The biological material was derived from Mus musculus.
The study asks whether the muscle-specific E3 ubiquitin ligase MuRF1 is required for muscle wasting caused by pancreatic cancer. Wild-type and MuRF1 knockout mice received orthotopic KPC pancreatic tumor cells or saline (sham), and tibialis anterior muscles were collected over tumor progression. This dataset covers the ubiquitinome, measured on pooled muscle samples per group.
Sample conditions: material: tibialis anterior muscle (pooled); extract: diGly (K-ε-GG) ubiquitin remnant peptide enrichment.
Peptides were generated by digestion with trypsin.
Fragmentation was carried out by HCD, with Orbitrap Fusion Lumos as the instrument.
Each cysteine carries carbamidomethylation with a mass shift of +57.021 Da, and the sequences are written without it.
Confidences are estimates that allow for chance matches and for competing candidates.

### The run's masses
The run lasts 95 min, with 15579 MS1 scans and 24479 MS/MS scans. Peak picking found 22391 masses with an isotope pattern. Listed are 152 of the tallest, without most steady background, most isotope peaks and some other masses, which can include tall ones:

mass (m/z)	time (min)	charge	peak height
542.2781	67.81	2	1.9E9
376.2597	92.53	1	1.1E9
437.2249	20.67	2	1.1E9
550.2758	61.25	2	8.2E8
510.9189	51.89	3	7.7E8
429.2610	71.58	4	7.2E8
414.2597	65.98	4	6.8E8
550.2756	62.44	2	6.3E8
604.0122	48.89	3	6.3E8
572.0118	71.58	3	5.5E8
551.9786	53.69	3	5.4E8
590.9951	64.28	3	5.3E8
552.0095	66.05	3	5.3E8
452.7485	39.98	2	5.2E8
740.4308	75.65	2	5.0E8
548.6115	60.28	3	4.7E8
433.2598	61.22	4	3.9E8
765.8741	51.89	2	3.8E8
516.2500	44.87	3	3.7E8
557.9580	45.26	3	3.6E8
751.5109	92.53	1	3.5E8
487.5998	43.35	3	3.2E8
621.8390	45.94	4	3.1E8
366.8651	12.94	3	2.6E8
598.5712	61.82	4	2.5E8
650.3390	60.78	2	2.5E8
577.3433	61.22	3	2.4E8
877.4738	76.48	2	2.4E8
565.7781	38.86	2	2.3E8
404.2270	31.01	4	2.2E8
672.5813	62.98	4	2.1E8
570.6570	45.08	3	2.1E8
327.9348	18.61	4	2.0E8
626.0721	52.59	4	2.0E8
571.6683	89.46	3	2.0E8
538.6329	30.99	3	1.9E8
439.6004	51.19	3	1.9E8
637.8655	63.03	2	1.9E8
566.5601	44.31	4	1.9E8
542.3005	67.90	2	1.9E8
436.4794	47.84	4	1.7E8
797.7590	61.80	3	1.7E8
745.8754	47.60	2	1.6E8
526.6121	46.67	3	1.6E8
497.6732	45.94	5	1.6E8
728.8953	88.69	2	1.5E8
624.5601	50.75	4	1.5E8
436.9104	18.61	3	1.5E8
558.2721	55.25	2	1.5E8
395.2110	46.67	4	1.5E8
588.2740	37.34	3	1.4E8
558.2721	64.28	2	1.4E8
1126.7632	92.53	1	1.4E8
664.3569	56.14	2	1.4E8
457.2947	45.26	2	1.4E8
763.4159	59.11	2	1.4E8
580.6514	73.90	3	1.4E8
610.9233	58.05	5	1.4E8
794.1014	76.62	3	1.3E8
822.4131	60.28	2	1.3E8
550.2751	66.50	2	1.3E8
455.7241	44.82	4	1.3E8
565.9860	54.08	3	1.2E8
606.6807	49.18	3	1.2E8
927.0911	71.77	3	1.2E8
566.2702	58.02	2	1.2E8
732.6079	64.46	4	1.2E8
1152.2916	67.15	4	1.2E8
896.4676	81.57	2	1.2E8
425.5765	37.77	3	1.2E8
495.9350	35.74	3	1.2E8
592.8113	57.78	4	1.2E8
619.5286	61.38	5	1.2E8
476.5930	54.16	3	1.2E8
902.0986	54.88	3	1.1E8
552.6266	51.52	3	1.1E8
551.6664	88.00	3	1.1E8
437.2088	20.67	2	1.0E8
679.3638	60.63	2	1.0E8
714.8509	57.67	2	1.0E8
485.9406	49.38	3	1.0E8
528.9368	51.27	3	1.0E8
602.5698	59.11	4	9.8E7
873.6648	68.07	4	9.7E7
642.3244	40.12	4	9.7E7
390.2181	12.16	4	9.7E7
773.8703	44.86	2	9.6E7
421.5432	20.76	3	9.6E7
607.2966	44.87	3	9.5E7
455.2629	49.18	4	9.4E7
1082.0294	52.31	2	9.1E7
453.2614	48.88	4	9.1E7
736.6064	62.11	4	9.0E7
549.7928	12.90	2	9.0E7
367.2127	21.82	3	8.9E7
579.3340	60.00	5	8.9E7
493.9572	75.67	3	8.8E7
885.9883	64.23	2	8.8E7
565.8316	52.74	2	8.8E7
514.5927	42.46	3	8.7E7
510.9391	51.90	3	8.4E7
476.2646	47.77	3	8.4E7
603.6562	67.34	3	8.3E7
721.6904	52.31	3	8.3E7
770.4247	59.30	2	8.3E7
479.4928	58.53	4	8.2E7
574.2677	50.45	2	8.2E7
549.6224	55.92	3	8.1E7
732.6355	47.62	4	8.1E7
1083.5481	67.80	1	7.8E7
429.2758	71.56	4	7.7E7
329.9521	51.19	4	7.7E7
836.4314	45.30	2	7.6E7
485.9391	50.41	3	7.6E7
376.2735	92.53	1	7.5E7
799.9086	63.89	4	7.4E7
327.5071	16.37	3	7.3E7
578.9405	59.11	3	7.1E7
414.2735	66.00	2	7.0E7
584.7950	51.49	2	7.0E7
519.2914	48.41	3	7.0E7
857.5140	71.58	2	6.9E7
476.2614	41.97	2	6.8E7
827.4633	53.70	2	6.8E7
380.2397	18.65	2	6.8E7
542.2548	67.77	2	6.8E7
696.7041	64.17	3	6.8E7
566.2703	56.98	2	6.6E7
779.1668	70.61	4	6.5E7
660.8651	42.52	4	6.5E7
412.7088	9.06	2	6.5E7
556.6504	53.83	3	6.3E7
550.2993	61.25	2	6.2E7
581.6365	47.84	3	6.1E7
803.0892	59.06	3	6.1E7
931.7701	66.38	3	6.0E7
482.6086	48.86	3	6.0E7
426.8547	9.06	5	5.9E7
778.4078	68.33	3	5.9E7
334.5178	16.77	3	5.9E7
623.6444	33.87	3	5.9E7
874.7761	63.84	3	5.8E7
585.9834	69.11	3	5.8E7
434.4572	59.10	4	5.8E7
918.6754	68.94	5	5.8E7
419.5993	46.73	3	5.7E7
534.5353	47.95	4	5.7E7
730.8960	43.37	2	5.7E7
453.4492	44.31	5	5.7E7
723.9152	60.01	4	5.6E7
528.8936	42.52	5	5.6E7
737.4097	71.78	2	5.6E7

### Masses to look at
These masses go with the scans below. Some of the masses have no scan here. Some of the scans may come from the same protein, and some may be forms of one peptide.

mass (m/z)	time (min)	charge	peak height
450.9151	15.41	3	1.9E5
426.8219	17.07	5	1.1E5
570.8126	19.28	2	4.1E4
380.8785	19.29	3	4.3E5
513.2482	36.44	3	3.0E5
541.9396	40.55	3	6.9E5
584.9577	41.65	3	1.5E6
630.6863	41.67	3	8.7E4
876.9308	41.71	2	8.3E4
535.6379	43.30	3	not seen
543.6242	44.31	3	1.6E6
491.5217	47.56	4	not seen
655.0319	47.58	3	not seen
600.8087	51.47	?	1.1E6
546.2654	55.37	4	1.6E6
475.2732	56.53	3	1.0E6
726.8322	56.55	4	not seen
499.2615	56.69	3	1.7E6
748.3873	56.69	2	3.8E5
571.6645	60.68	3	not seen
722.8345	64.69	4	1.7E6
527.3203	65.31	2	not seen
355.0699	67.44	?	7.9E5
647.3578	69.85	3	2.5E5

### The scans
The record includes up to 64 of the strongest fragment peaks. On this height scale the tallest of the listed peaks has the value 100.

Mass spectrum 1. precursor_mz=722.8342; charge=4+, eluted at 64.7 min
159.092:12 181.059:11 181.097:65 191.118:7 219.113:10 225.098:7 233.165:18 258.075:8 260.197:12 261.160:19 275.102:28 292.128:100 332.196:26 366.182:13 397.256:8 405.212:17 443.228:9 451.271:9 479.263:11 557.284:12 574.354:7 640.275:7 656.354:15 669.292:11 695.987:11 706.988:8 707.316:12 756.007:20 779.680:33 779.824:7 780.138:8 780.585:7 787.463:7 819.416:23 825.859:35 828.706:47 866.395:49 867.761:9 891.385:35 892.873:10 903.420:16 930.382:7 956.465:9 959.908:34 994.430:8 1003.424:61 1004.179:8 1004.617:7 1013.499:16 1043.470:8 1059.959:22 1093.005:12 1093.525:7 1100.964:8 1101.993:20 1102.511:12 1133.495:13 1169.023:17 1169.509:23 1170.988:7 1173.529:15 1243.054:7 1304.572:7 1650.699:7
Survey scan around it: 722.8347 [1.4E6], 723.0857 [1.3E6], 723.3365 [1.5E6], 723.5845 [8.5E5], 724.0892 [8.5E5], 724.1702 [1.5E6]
Best match: YQLFAFISHMGTSTMCGHYVCHIK
Conf.: firm, 99%
Fragment matches: FA-CO internal (191.12), FA internal (219.11), SH internal (225.10), LF-CO internal (233.17), y2 (260.20), LF internal (261.16), b2-NH3 (275.10), b2 (292.13), LFA internal (332.20), FAF internal (366.18), y3 (397.26), b3 (405.21), LFAF internal (479.26), y4 (557.28), y16+++ (640.28), y5 (656.35), y17+++ (669.29), y18+++ (706.99), y19+++ (756.01), y20+++ (779.68), y6 (819.42), y14++ (825.86), y21+++ (828.71), y22+++ (866.40), y15++ (891.39), y7 (956.47), y16++ (959.91), y17-H2O++ (994.43), y17++ (1003.42), y8 (1013.50), y18++ (1059.96), y19++ (1133.50), y20++ (1169.02), y9 (1173.53), y10 (1304.57), y14 (1650.70)

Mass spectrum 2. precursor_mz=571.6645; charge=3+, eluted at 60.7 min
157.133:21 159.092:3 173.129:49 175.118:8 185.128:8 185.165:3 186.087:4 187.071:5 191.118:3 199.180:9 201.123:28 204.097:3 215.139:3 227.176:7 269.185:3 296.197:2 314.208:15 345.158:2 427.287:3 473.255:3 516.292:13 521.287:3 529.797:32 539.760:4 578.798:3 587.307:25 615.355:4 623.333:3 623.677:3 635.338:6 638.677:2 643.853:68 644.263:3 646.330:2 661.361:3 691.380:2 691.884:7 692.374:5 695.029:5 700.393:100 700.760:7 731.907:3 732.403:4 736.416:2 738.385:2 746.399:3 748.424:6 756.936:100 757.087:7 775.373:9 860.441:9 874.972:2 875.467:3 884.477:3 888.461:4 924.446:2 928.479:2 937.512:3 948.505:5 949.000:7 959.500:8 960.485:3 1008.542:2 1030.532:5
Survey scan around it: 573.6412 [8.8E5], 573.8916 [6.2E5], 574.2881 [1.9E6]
Best match: SLILLDLSYNHLRR
Conf.: firm, 99%
Fragment matches: a2 (173.13), y1 (175.12), LI-CO internal (199.18), b2 (201.12), LI internal (227.18), b3-H2O (296.20), b3 (314.21), b4 (427.29), y7++ (473.26), y8-NH3++ (521.29), y8++ (529.80), y9-NH3++ (578.80), y9++ (587.31), b11++ (635.34), y10++ (643.85), y11-H2O++ (691.38), b12++ (691.88), y11++ (700.39), y12-NH3++ (748.42), y12++ (756.94), y7-NH3 (928.48)

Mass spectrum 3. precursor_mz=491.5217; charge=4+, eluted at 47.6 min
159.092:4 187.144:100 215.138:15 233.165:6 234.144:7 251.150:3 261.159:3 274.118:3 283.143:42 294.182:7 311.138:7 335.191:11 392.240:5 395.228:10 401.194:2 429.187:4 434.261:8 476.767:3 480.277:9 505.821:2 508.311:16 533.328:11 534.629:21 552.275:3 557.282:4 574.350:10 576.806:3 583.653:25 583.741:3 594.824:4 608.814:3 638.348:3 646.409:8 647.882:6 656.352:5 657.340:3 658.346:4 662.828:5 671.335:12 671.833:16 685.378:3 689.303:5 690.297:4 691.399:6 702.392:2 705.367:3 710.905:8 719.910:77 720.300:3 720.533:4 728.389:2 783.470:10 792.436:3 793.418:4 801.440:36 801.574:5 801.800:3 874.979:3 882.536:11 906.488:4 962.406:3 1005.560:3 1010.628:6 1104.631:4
Best match: TLFYGSFHKVHIVVTSK
Conf.: good, 90%
Fragment matches: y3-H2O++ (159.09), a2 (187.14), b2 (215.14), LF-CO internal (233.17), y2 (234.14), HI internal (251.15), LF internal (261.16), FY-CO internal (283.14), FY internal (311.14), y3 (335.19), y7++ (392.24), GSFH internal (429.19), y4 (434.26), y13+++ (480.28), y9++ (505.82), y5 (533.33), y14+++ (534.63), y10++ (574.35), y15+++ (583.65), y6 (646.41), y11++ (647.88), y12++ (691.40), y13-H2O++ (710.91), y13++ (719.91), y7 (783.47), y14-H2O++ (792.44), y14++ (801.44), y15++ (874.98), y8 (882.54), y9 (1010.63)

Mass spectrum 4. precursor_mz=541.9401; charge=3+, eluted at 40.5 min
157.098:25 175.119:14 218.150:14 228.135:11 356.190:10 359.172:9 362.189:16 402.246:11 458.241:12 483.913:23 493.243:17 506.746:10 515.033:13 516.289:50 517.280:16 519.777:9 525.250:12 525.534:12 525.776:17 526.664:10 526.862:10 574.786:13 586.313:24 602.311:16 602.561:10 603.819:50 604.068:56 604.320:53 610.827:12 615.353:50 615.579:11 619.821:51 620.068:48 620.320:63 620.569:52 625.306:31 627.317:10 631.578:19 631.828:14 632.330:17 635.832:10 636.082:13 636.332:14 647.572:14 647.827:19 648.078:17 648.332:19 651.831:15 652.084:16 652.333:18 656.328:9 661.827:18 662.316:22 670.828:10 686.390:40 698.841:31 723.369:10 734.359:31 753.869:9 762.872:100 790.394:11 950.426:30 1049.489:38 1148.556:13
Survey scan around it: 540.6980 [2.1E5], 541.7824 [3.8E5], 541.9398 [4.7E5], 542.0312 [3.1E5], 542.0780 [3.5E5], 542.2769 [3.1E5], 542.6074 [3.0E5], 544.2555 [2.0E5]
Best match: VGAFTVVCKDAEEAK
Conf.: firm, 99%
Fragment matches: b2 (157.10), y2 (218.15), b3 (228.14), VVC internal (359.17), b5-H2O (458.24), y9++ (525.25), b11++ (574.79), y11++ (625.31), y12++ (698.84), y13++ (734.36), y14-H2O++ (753.87), y14++ (762.87), y7 (790.39), y8 (950.43), y9 (1049.49)

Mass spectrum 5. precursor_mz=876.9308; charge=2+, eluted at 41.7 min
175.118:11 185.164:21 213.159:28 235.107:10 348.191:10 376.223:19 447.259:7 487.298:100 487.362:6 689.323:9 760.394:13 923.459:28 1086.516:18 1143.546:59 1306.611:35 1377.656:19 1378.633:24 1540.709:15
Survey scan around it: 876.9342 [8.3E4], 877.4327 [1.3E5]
Best match: VLYAYGYYTGDPSKR
Conf.: firm, 99%
Fragment matches: y1 (175.12), a2 (185.16), b2 (213.16), YA internal (235.11), LYA internal (348.19), b3 (376.22), b4 (447.26), y4 (487.30), y12++ (689.32), y7 (760.39), y8 (923.46), y9 (1086.52), y10 (1143.55), y11 (1306.61), y12 (1377.66), y13 (1540.71)

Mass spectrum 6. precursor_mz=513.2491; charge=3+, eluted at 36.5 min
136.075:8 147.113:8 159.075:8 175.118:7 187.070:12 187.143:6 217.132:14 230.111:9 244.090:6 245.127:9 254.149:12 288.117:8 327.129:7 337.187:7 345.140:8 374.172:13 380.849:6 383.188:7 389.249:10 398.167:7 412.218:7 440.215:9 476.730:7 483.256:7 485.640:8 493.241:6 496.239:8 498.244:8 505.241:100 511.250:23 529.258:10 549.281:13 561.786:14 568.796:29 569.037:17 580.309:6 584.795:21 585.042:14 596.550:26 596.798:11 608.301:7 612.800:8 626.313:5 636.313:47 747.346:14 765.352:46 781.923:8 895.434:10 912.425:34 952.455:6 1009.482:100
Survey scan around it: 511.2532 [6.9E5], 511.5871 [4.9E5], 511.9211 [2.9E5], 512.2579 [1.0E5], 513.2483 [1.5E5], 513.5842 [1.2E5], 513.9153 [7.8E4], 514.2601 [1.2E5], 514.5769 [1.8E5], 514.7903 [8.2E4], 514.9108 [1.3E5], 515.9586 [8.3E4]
Best match: AGEGTLPFESCK[GG]K
Conf.: good, 95%
Fragment matches: y1 (147.11), GT internal (159.08), GE internal (187.07), PF-CO internal (217.13), a3 (230.11), GEG internal (244.09), PF internal (245.13), EGT internal (288.12), GEGT internal (345.14), y5-H2O++ (374.17), y5++ (383.19), y2 (389.25), b5-H2O (398.17), y7-H2O++ (496.24), y7++ (505.24), b6-H2O (511.25), b6 (529.26), y3 (549.28), y8++ (561.79), b7-H2O (608.30), b7 (626.31), y4 (636.31), y5-H2O (747.35), y5 (765.35), y6 (912.43), y7 (1009.48)

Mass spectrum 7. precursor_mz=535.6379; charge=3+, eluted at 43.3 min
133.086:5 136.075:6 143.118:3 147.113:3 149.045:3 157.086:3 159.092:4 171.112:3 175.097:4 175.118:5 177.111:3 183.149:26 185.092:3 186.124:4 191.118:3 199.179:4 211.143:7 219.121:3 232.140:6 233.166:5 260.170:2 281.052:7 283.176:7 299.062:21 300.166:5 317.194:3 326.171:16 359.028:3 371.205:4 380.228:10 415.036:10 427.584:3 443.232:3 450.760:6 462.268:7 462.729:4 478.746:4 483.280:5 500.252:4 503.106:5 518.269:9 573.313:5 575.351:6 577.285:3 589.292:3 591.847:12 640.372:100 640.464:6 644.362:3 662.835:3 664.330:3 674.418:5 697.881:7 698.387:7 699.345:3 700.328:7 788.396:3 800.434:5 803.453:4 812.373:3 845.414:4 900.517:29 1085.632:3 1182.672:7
Best match: unidentified

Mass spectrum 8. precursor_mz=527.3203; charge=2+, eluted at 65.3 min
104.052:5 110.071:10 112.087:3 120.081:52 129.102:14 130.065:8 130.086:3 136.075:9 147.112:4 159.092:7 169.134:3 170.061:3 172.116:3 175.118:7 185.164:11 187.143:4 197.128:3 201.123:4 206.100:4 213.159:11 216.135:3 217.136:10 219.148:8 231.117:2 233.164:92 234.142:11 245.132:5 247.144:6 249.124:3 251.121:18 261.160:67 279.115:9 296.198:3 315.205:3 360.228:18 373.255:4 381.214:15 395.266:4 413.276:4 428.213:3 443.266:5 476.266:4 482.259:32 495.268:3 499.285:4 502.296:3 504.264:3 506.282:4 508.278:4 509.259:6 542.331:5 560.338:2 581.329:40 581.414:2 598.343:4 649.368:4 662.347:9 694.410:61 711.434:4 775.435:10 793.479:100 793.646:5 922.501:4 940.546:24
Best match: IFVIVTFSK
Conf.: firm, 99%
Fragment matches: immonium F (120.08), y1-H2O (129.10), y1-NH3 (130.09), y1 (147.11), VI-CO internal (185.16), VT internal (201.12), VI internal (213.16), y2-H2O (216.14), FV-CO internal (219.15), a2 (233.16), y2 (234.14), FV internal (247.14), TF internal (249.12), b2 (261.16), b3 (360.23), y3 (381.21), VIVT internal (413.28), y4 (482.26), y5 (581.33), y6 (694.41), y7 (793.48), y8 (940.55)

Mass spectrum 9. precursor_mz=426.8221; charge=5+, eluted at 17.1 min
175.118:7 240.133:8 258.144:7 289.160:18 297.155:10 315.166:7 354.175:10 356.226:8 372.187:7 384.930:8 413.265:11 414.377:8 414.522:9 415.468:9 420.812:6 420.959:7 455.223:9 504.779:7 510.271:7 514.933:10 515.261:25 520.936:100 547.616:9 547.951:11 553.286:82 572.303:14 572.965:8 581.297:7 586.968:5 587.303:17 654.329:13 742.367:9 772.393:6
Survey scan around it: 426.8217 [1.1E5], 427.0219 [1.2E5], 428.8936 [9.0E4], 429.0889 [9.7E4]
Best match: EK[GG]TPPRPQGQRPEPENR
Conf.: good, 90%
Fragment matches: y1 (175.12), y2 (289.16), b2-H2O (354.18), b2 (372.19), b3-H2O (455.22), y4 (515.26), y13+++ (520.94), b9++ (553.29), y15+++ (586.97), y11++ (654.33), y13-NH3++ (772.39)

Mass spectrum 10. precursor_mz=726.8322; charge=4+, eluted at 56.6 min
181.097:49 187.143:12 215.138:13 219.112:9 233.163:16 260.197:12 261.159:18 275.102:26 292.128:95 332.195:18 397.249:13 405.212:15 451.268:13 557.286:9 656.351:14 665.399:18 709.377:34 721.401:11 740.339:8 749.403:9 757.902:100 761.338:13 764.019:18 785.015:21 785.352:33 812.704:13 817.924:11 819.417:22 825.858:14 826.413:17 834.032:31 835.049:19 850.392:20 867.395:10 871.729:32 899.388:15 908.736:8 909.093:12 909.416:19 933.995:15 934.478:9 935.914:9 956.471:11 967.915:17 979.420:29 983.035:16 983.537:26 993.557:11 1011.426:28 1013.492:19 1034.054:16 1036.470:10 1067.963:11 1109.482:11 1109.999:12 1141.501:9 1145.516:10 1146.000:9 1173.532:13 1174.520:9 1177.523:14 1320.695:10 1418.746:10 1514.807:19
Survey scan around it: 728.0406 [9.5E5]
Relative to scan 1, the neutral mass is about 15.99 Da heavier. The peaks in common include that scan's y3, y4, y5, y6, y7, y8, y9 and y14++. Moved by the same mass, divided by the ion's charge: that scan's y15++ to 899.39, y16++ to 967.92, y17++ to 1011.43, y18++ to 1067.96, y19++ to 1141.50.
Best match: YQLFAFISHM[Oxidation]GTSTMCGHYVCHIK
Conf.: fair, 80%
Alternative assignments: YQLFAFISHMGTSTM[Oxidation]CGHYVCHIK - speculative, 20%
Fragment matches, taking the likeliest candidate: y2 (260.20), b2-NH3 (275.10), b2 (292.13), LFA internal (332.20), y3 (397.25), b3 (405.21), y4 (557.29), y5 (656.35), y19+++ (761.34), y20+++ (785.02), y20+++ 13C (785.35), y6 (819.42), y14++ (825.86), y21+++ (834.03), y22+++ (871.73), y15++ (899.39), y16-CH4SO++ (935.91), y7 (956.47), y16++ (967.92), y17-CH4SO++ (979.42), y17++ (1011.43), y8 (1013.49), y18++ (1067.96), y19++ (1141.50), y9 (1173.53), b20++ (1174.52)

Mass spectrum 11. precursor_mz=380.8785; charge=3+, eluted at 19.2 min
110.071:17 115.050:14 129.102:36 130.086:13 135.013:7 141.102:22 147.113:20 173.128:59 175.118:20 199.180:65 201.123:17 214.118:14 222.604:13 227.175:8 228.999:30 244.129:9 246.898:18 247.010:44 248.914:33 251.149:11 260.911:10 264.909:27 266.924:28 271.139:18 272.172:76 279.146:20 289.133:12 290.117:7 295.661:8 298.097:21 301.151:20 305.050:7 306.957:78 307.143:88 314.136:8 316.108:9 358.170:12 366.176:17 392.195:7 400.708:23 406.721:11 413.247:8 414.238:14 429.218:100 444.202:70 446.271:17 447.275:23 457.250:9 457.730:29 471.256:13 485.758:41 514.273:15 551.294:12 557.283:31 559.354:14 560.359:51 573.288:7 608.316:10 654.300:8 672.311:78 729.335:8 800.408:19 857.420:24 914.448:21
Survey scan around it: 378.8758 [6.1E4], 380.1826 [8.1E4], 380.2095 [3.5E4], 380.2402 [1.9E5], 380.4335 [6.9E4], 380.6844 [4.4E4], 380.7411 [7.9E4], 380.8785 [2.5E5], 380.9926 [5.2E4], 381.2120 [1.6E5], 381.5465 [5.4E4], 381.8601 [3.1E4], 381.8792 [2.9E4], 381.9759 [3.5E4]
Best match: IIK[GG]DIHCK
Conf.: firm, 99%
Fragment matches: immonium H (110.07), y1-H2O (129.10), y1-NH3 (130.09), y1 (147.11), a2 (199.18), y3++ (222.60), b2 (227.18), y4++ (279.15), y2-H2O (289.13), y2-NH3 (290.12), y2 (307.14), DIH internal (366.18), y3 (444.20), y6++ (457.73), IK[GG]D internal (471.26), y7++ (514.27), y4 (557.28), K[GG]DIH internal (608.32), y5-H2O (654.30), y5 (672.31), y6 (914.45)

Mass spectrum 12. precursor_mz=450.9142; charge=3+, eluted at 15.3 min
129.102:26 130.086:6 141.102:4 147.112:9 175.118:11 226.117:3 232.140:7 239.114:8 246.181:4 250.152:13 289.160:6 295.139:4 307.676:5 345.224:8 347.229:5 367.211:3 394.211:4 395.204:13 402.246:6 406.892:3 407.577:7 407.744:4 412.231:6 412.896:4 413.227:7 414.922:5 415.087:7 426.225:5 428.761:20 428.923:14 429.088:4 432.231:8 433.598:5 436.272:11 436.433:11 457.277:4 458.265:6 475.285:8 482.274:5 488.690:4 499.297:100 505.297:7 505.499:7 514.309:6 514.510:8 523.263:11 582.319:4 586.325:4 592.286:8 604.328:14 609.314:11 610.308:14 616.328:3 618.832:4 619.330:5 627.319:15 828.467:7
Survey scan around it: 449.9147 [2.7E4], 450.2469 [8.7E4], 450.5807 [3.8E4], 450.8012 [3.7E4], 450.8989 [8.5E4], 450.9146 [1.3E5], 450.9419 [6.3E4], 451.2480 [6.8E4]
Best match: HTGVQSK[GG]PINR
Conf.: firm, 99%
Fragment matches: y1 (175.12), b2 (239.11), y4++ (250.15), y2 (289.16), a4 (367.21), b4 (395.20), y3 (402.25), y4-NH3 (482.27), y4 (499.30), b5 (523.26), b6-H2O (592.29), y6 (828.47)

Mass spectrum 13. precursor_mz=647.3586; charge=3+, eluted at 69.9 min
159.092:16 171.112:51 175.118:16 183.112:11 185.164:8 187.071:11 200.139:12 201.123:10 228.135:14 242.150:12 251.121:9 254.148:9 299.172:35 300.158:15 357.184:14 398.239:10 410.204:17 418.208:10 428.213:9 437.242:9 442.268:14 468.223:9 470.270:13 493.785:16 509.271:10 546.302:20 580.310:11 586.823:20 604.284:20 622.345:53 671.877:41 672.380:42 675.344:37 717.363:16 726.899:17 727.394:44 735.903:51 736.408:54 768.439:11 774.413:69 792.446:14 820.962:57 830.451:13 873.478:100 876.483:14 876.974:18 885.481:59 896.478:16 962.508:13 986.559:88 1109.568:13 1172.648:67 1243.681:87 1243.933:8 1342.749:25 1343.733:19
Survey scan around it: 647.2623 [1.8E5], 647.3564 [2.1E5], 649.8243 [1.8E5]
Best match: GLEGLQVAWLVVEKNER
Conf.: firm, 99%
Fragment matches: immonium W (159.09), b2 (171.11), y1 (175.12), EG internal (187.07), QV-CO internal (200.14), QV internal (228.14), LQ internal (242.15), GLQ internal (299.17), b3 (300.16), b4 (357.18), GLQV internal (398.24), y3 (418.21), EGLQ internal (428.21), y7++ (437.24), y8++ (493.79), y4 (546.30), b6-H2O (580.31), y9++ (586.82), y10++ (622.35), y11++ (671.88), y11++ 13C (672.38), y5 (675.34), y12-H2O++ (726.90), y12-NH3++ (727.39), y12++ (735.90), y12++ 13C (736.41), b8 (768.44), y6 (774.41), y13++ (792.45), y14++ (820.96), y7 (873.48), y15-H2O++ (876.48), y15-NH3++ (876.97), y15++ (885.48), y8 (986.56), y9 (1172.65), y10 (1243.68), y11 (1342.75)

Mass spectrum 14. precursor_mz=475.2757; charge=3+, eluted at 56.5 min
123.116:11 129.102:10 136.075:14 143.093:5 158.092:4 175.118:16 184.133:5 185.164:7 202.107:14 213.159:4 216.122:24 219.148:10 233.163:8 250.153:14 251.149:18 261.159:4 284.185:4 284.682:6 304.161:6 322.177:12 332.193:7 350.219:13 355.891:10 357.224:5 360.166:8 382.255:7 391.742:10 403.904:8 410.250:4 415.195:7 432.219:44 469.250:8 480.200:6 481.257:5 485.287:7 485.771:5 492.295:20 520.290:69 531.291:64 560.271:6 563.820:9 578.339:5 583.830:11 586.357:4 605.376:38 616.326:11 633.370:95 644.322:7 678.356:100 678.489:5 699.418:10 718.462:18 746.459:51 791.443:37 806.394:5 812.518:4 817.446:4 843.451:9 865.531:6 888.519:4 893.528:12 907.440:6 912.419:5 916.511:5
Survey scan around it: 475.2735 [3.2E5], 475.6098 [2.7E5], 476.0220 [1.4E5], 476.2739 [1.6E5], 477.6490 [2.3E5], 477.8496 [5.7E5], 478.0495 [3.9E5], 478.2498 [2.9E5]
Best match: RLSYILFVQER
Conf.: firm, 99%
Fragment matches: immonium Y (136.08), y1-NH3 (158.09), y1 (175.12), LF-CO internal (233.16), LF internal (261.16), y2 (304.16), b3 (357.22), y3-NH3 (415.20), y3 (432.22), a4 (492.30), b4 (520.29), y4 (531.29), a5 (605.38), b5 (633.37), y5 (678.36), a6 (718.46), b6 (746.46), y6 (791.44), a7 (865.53), b7 (893.53)

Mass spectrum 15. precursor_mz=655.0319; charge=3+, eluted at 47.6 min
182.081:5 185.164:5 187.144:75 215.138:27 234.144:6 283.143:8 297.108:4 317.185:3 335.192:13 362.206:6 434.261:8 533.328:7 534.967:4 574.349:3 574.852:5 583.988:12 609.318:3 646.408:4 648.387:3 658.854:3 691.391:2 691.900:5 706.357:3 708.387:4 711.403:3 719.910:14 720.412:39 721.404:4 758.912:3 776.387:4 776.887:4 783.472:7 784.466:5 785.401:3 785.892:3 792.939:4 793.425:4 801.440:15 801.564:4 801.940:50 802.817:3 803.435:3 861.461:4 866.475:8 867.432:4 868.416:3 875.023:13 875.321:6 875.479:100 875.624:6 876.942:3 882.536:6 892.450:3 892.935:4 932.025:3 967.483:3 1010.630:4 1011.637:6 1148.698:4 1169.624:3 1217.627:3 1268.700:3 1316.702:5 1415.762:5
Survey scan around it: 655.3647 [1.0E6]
Same neutral mass as scan 3, in a different charge state and at about the same time. The peaks in common include scan 3's y5, y6, y7, y8, y9, y10++, y13++ and y14++.
Best match: TLFYGSFHKVHIVVTSK
Conf.: firm, 99%
Fragment matches: a2 (187.14), b2 (215.14), y2 (234.14), y3-H2O (317.19), y3 (335.19), b3 (362.21), y4 (434.26), y5 (533.33), y10++ (574.35), y6 (646.41), y13-NH3++ (711.40), y13++ (719.91), y7 (783.47), y14++ (801.44), y8 (882.54), y9 (1010.63)

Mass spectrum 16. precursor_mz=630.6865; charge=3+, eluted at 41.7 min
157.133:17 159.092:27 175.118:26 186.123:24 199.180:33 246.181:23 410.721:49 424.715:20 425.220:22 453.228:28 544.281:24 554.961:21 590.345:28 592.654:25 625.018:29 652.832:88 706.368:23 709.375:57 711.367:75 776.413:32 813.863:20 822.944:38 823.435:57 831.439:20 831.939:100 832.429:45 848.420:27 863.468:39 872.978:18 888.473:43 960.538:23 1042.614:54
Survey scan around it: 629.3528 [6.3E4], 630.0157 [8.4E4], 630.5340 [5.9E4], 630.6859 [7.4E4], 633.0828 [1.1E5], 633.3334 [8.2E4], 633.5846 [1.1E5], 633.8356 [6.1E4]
Best match: LRNW[Trp->Kynurenin]HHGLSAQILNVK
Conf.: speculative, 35%
Fragment matches: immonium W (159.09), y2 (246.18), b6++ (424.72), b7++ (453.23), b9-H2O++ (544.28), y11++ (590.35), b11++ (652.83), b12++ (709.38), b5 (711.37), b14++ (822.94), b6 (848.42), b15-H2O++ (863.47), y10 (1042.61)

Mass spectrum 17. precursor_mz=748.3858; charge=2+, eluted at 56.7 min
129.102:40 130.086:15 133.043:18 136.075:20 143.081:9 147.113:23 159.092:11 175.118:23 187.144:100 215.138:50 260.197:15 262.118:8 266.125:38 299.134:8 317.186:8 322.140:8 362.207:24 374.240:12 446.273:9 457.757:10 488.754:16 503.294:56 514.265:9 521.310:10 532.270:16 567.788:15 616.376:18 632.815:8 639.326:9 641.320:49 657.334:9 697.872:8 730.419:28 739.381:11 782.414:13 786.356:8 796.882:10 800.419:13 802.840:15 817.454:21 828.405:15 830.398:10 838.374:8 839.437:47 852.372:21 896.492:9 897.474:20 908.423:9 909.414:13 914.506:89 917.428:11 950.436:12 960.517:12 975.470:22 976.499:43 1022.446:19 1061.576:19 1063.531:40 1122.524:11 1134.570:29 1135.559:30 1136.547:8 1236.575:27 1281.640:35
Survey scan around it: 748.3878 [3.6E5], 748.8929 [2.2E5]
Best match: TIFASHGNFFNIK
Conf.: firm, 99%
Fragment matches: y1-H2O (129.10), y1-NH3 (130.09), y1 (147.11), a2 (187.14), b2 (215.14), y2 (260.20), NF internal (262.12), b3 (362.21), y3 (374.24), y8++ (488.75), y4-H2O (503.29), y4 (521.31), y9++ (532.27), y10++ (567.79), y11-NH3++ (632.82), b6-H2O (639.33), y11++ (641.32), b6 (657.33), y12++ (697.87), precursor-H2O++ (739.38), y6 (782.41), b8 (828.41), y7 (839.44), b9 (975.47), y8 (976.50), y9 (1063.53), b10 (1122.52), y10 (1134.57), b11 (1236.58), y11 (1281.64)

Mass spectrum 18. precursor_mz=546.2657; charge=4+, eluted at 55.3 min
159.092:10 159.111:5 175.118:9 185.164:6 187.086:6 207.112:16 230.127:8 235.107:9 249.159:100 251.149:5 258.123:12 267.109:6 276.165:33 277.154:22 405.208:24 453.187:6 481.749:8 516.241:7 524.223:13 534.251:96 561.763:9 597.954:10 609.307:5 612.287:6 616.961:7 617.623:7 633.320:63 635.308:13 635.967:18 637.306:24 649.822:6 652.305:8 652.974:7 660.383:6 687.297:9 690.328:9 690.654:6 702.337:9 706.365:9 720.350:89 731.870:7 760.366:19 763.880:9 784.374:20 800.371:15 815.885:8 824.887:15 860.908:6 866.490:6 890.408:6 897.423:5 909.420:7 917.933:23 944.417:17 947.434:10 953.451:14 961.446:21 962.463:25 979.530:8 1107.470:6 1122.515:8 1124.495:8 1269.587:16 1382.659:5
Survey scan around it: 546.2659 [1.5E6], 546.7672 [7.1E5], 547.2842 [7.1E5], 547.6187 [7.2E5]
Best match: LYAWEHIFCK[GG]SVEETR
Conf.: firm, 99%
Fragment matches: immonium W (159.09), y1 (175.12), YA-CO internal (207.11), AW-CO internal (230.13), YA internal (235.11), a2 (249.16), HI internal (251.15), AW internal (258.12), EH internal (267.11), y2 (276.17), b2 (277.15), y3 (405.21), WEH internal (453.19), y7++ (481.75), y4-H2O (516.24), AWEH internal (524.22), y4 (534.25), y8++ (561.76), y13+++ (612.29), y5 (633.32), y14+++ (635.97), y15+++ (690.33), y6-H2O (702.34), y6 (720.35), y11++ (760.37), b6 (800.37), b12-H2O++ (815.89), b12++ (824.89), y13-NH3++ (909.42), y13++ (917.93), y14++ (953.45), y8 (1122.52), y9 (1269.59), y10 (1382.66)

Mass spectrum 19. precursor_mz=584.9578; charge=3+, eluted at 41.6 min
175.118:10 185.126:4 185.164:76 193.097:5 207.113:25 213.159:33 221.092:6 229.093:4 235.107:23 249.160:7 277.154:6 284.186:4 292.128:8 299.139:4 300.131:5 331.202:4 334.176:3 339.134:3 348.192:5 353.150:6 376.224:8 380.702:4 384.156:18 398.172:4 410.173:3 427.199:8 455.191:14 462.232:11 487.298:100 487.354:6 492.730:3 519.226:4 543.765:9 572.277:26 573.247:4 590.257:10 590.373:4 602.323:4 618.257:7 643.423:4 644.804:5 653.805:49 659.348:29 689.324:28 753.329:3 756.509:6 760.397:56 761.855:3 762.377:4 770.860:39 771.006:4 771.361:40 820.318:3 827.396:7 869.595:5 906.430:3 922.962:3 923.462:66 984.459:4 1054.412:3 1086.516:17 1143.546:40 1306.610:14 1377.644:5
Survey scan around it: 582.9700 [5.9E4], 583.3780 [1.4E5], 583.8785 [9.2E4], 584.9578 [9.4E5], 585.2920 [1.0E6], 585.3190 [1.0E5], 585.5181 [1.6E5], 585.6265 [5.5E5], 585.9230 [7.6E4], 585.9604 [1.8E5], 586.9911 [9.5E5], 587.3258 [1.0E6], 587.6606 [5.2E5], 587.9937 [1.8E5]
The same neutral mass as scan 5, in a different charge state and at about the same time. Recurring here: that scan's y4, y7, y8, y9, y10, y11, y12 and y12++.
Best match: VLYAYGYYTGDPSKR
Conf.: firm, 99%
Fragment matches: y1 (175.12), a2 (185.16), YG-CO internal (193.10), YA-CO internal (207.11), b2 (213.16), YG internal (221.09), YA internal (235.11), LY-CO internal (249.16), LY internal (277.15), AYG internal (292.13), LYA internal (348.19), b3 (376.22), y7++ (380.70), YGY internal (384.16), YAY internal (398.17), YAYG internal (455.19), y8++ (462.23), y4 (487.30), y9++ (543.77), y10++ (572.28), y5 (602.32), y11-H2O++ (644.80), y11++ (653.81), y6 (659.35), y12++ (689.32), y7 (760.40), y13-H2O++ (761.86), y13++ (770.86), y13++ 13C (771.36), y14++ (827.40), y8-NH3 (906.43), y8 (923.46), y9 (1086.52), y10 (1143.55), y11 (1306.61), y12 (1377.64)

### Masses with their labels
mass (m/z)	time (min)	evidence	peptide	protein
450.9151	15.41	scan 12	HTGVQSK[GG]PINR	Abcc9
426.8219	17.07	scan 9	EK[GG]TPPRPQGQRPEPENR	Rnf185
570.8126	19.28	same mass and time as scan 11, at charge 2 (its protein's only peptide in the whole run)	IIK[GG]DIHCK	Cav3 (rests on one peptide)
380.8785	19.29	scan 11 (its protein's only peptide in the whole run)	IIK[GG]DIHCK	Cav3 (rests on one peptide)
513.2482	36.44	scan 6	AGEGTLPFESCK[GG]K	Abcc9
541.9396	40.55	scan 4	VGAFTVVCKDAEEAK	Got2
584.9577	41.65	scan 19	VLYAYGYYTGDPSKR	Mgst3
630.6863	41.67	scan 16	LRNW[Trp->Kynurenin]HHGLSAQILNVK (only a guess)	Ldb3, if the peptide is right
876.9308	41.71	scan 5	VLYAYGYYTGDPSKR	Mgst3
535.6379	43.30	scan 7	unknown	-
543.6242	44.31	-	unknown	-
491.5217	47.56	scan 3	TLFYGSFHKVHIVVTSK	Col12a1
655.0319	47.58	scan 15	TLFYGSFHKVHIVVTSK	Col12a1
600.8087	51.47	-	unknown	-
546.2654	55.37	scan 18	LYAWEHIFCK[GG]SVEETR	Abcc9
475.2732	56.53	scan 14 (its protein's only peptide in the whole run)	RLSYILFVQER	Gpam (rests on one peptide)
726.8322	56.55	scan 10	YQLFAFISHM[Oxidation]GTSTMCGHYVCHIK (site uncertain)	Usp5
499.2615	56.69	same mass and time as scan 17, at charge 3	TIFASHGNFFNIK	Fitm1
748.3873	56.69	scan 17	TIFASHGNFFNIK	Fitm1
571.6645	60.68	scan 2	SLILLDLSYNHLRR	Fmod
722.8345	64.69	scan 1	YQLFAFISHMGTSTMCGHYVCHIK	Usp5
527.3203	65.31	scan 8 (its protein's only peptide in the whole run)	IFVIVTFSK	Vmp1 (rests on one peptide)
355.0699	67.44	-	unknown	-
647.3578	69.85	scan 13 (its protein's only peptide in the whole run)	GLEGLQVAWLVVEKNER	Map3k20 (rests on one peptide)

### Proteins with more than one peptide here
- Scans 6, 12 and 18: 3 peptides of ATP-binding cassette sub-family C member 9 (Abcc9, P70170). These scans cover residues 505-520 and 619-642 of its 1546 residues.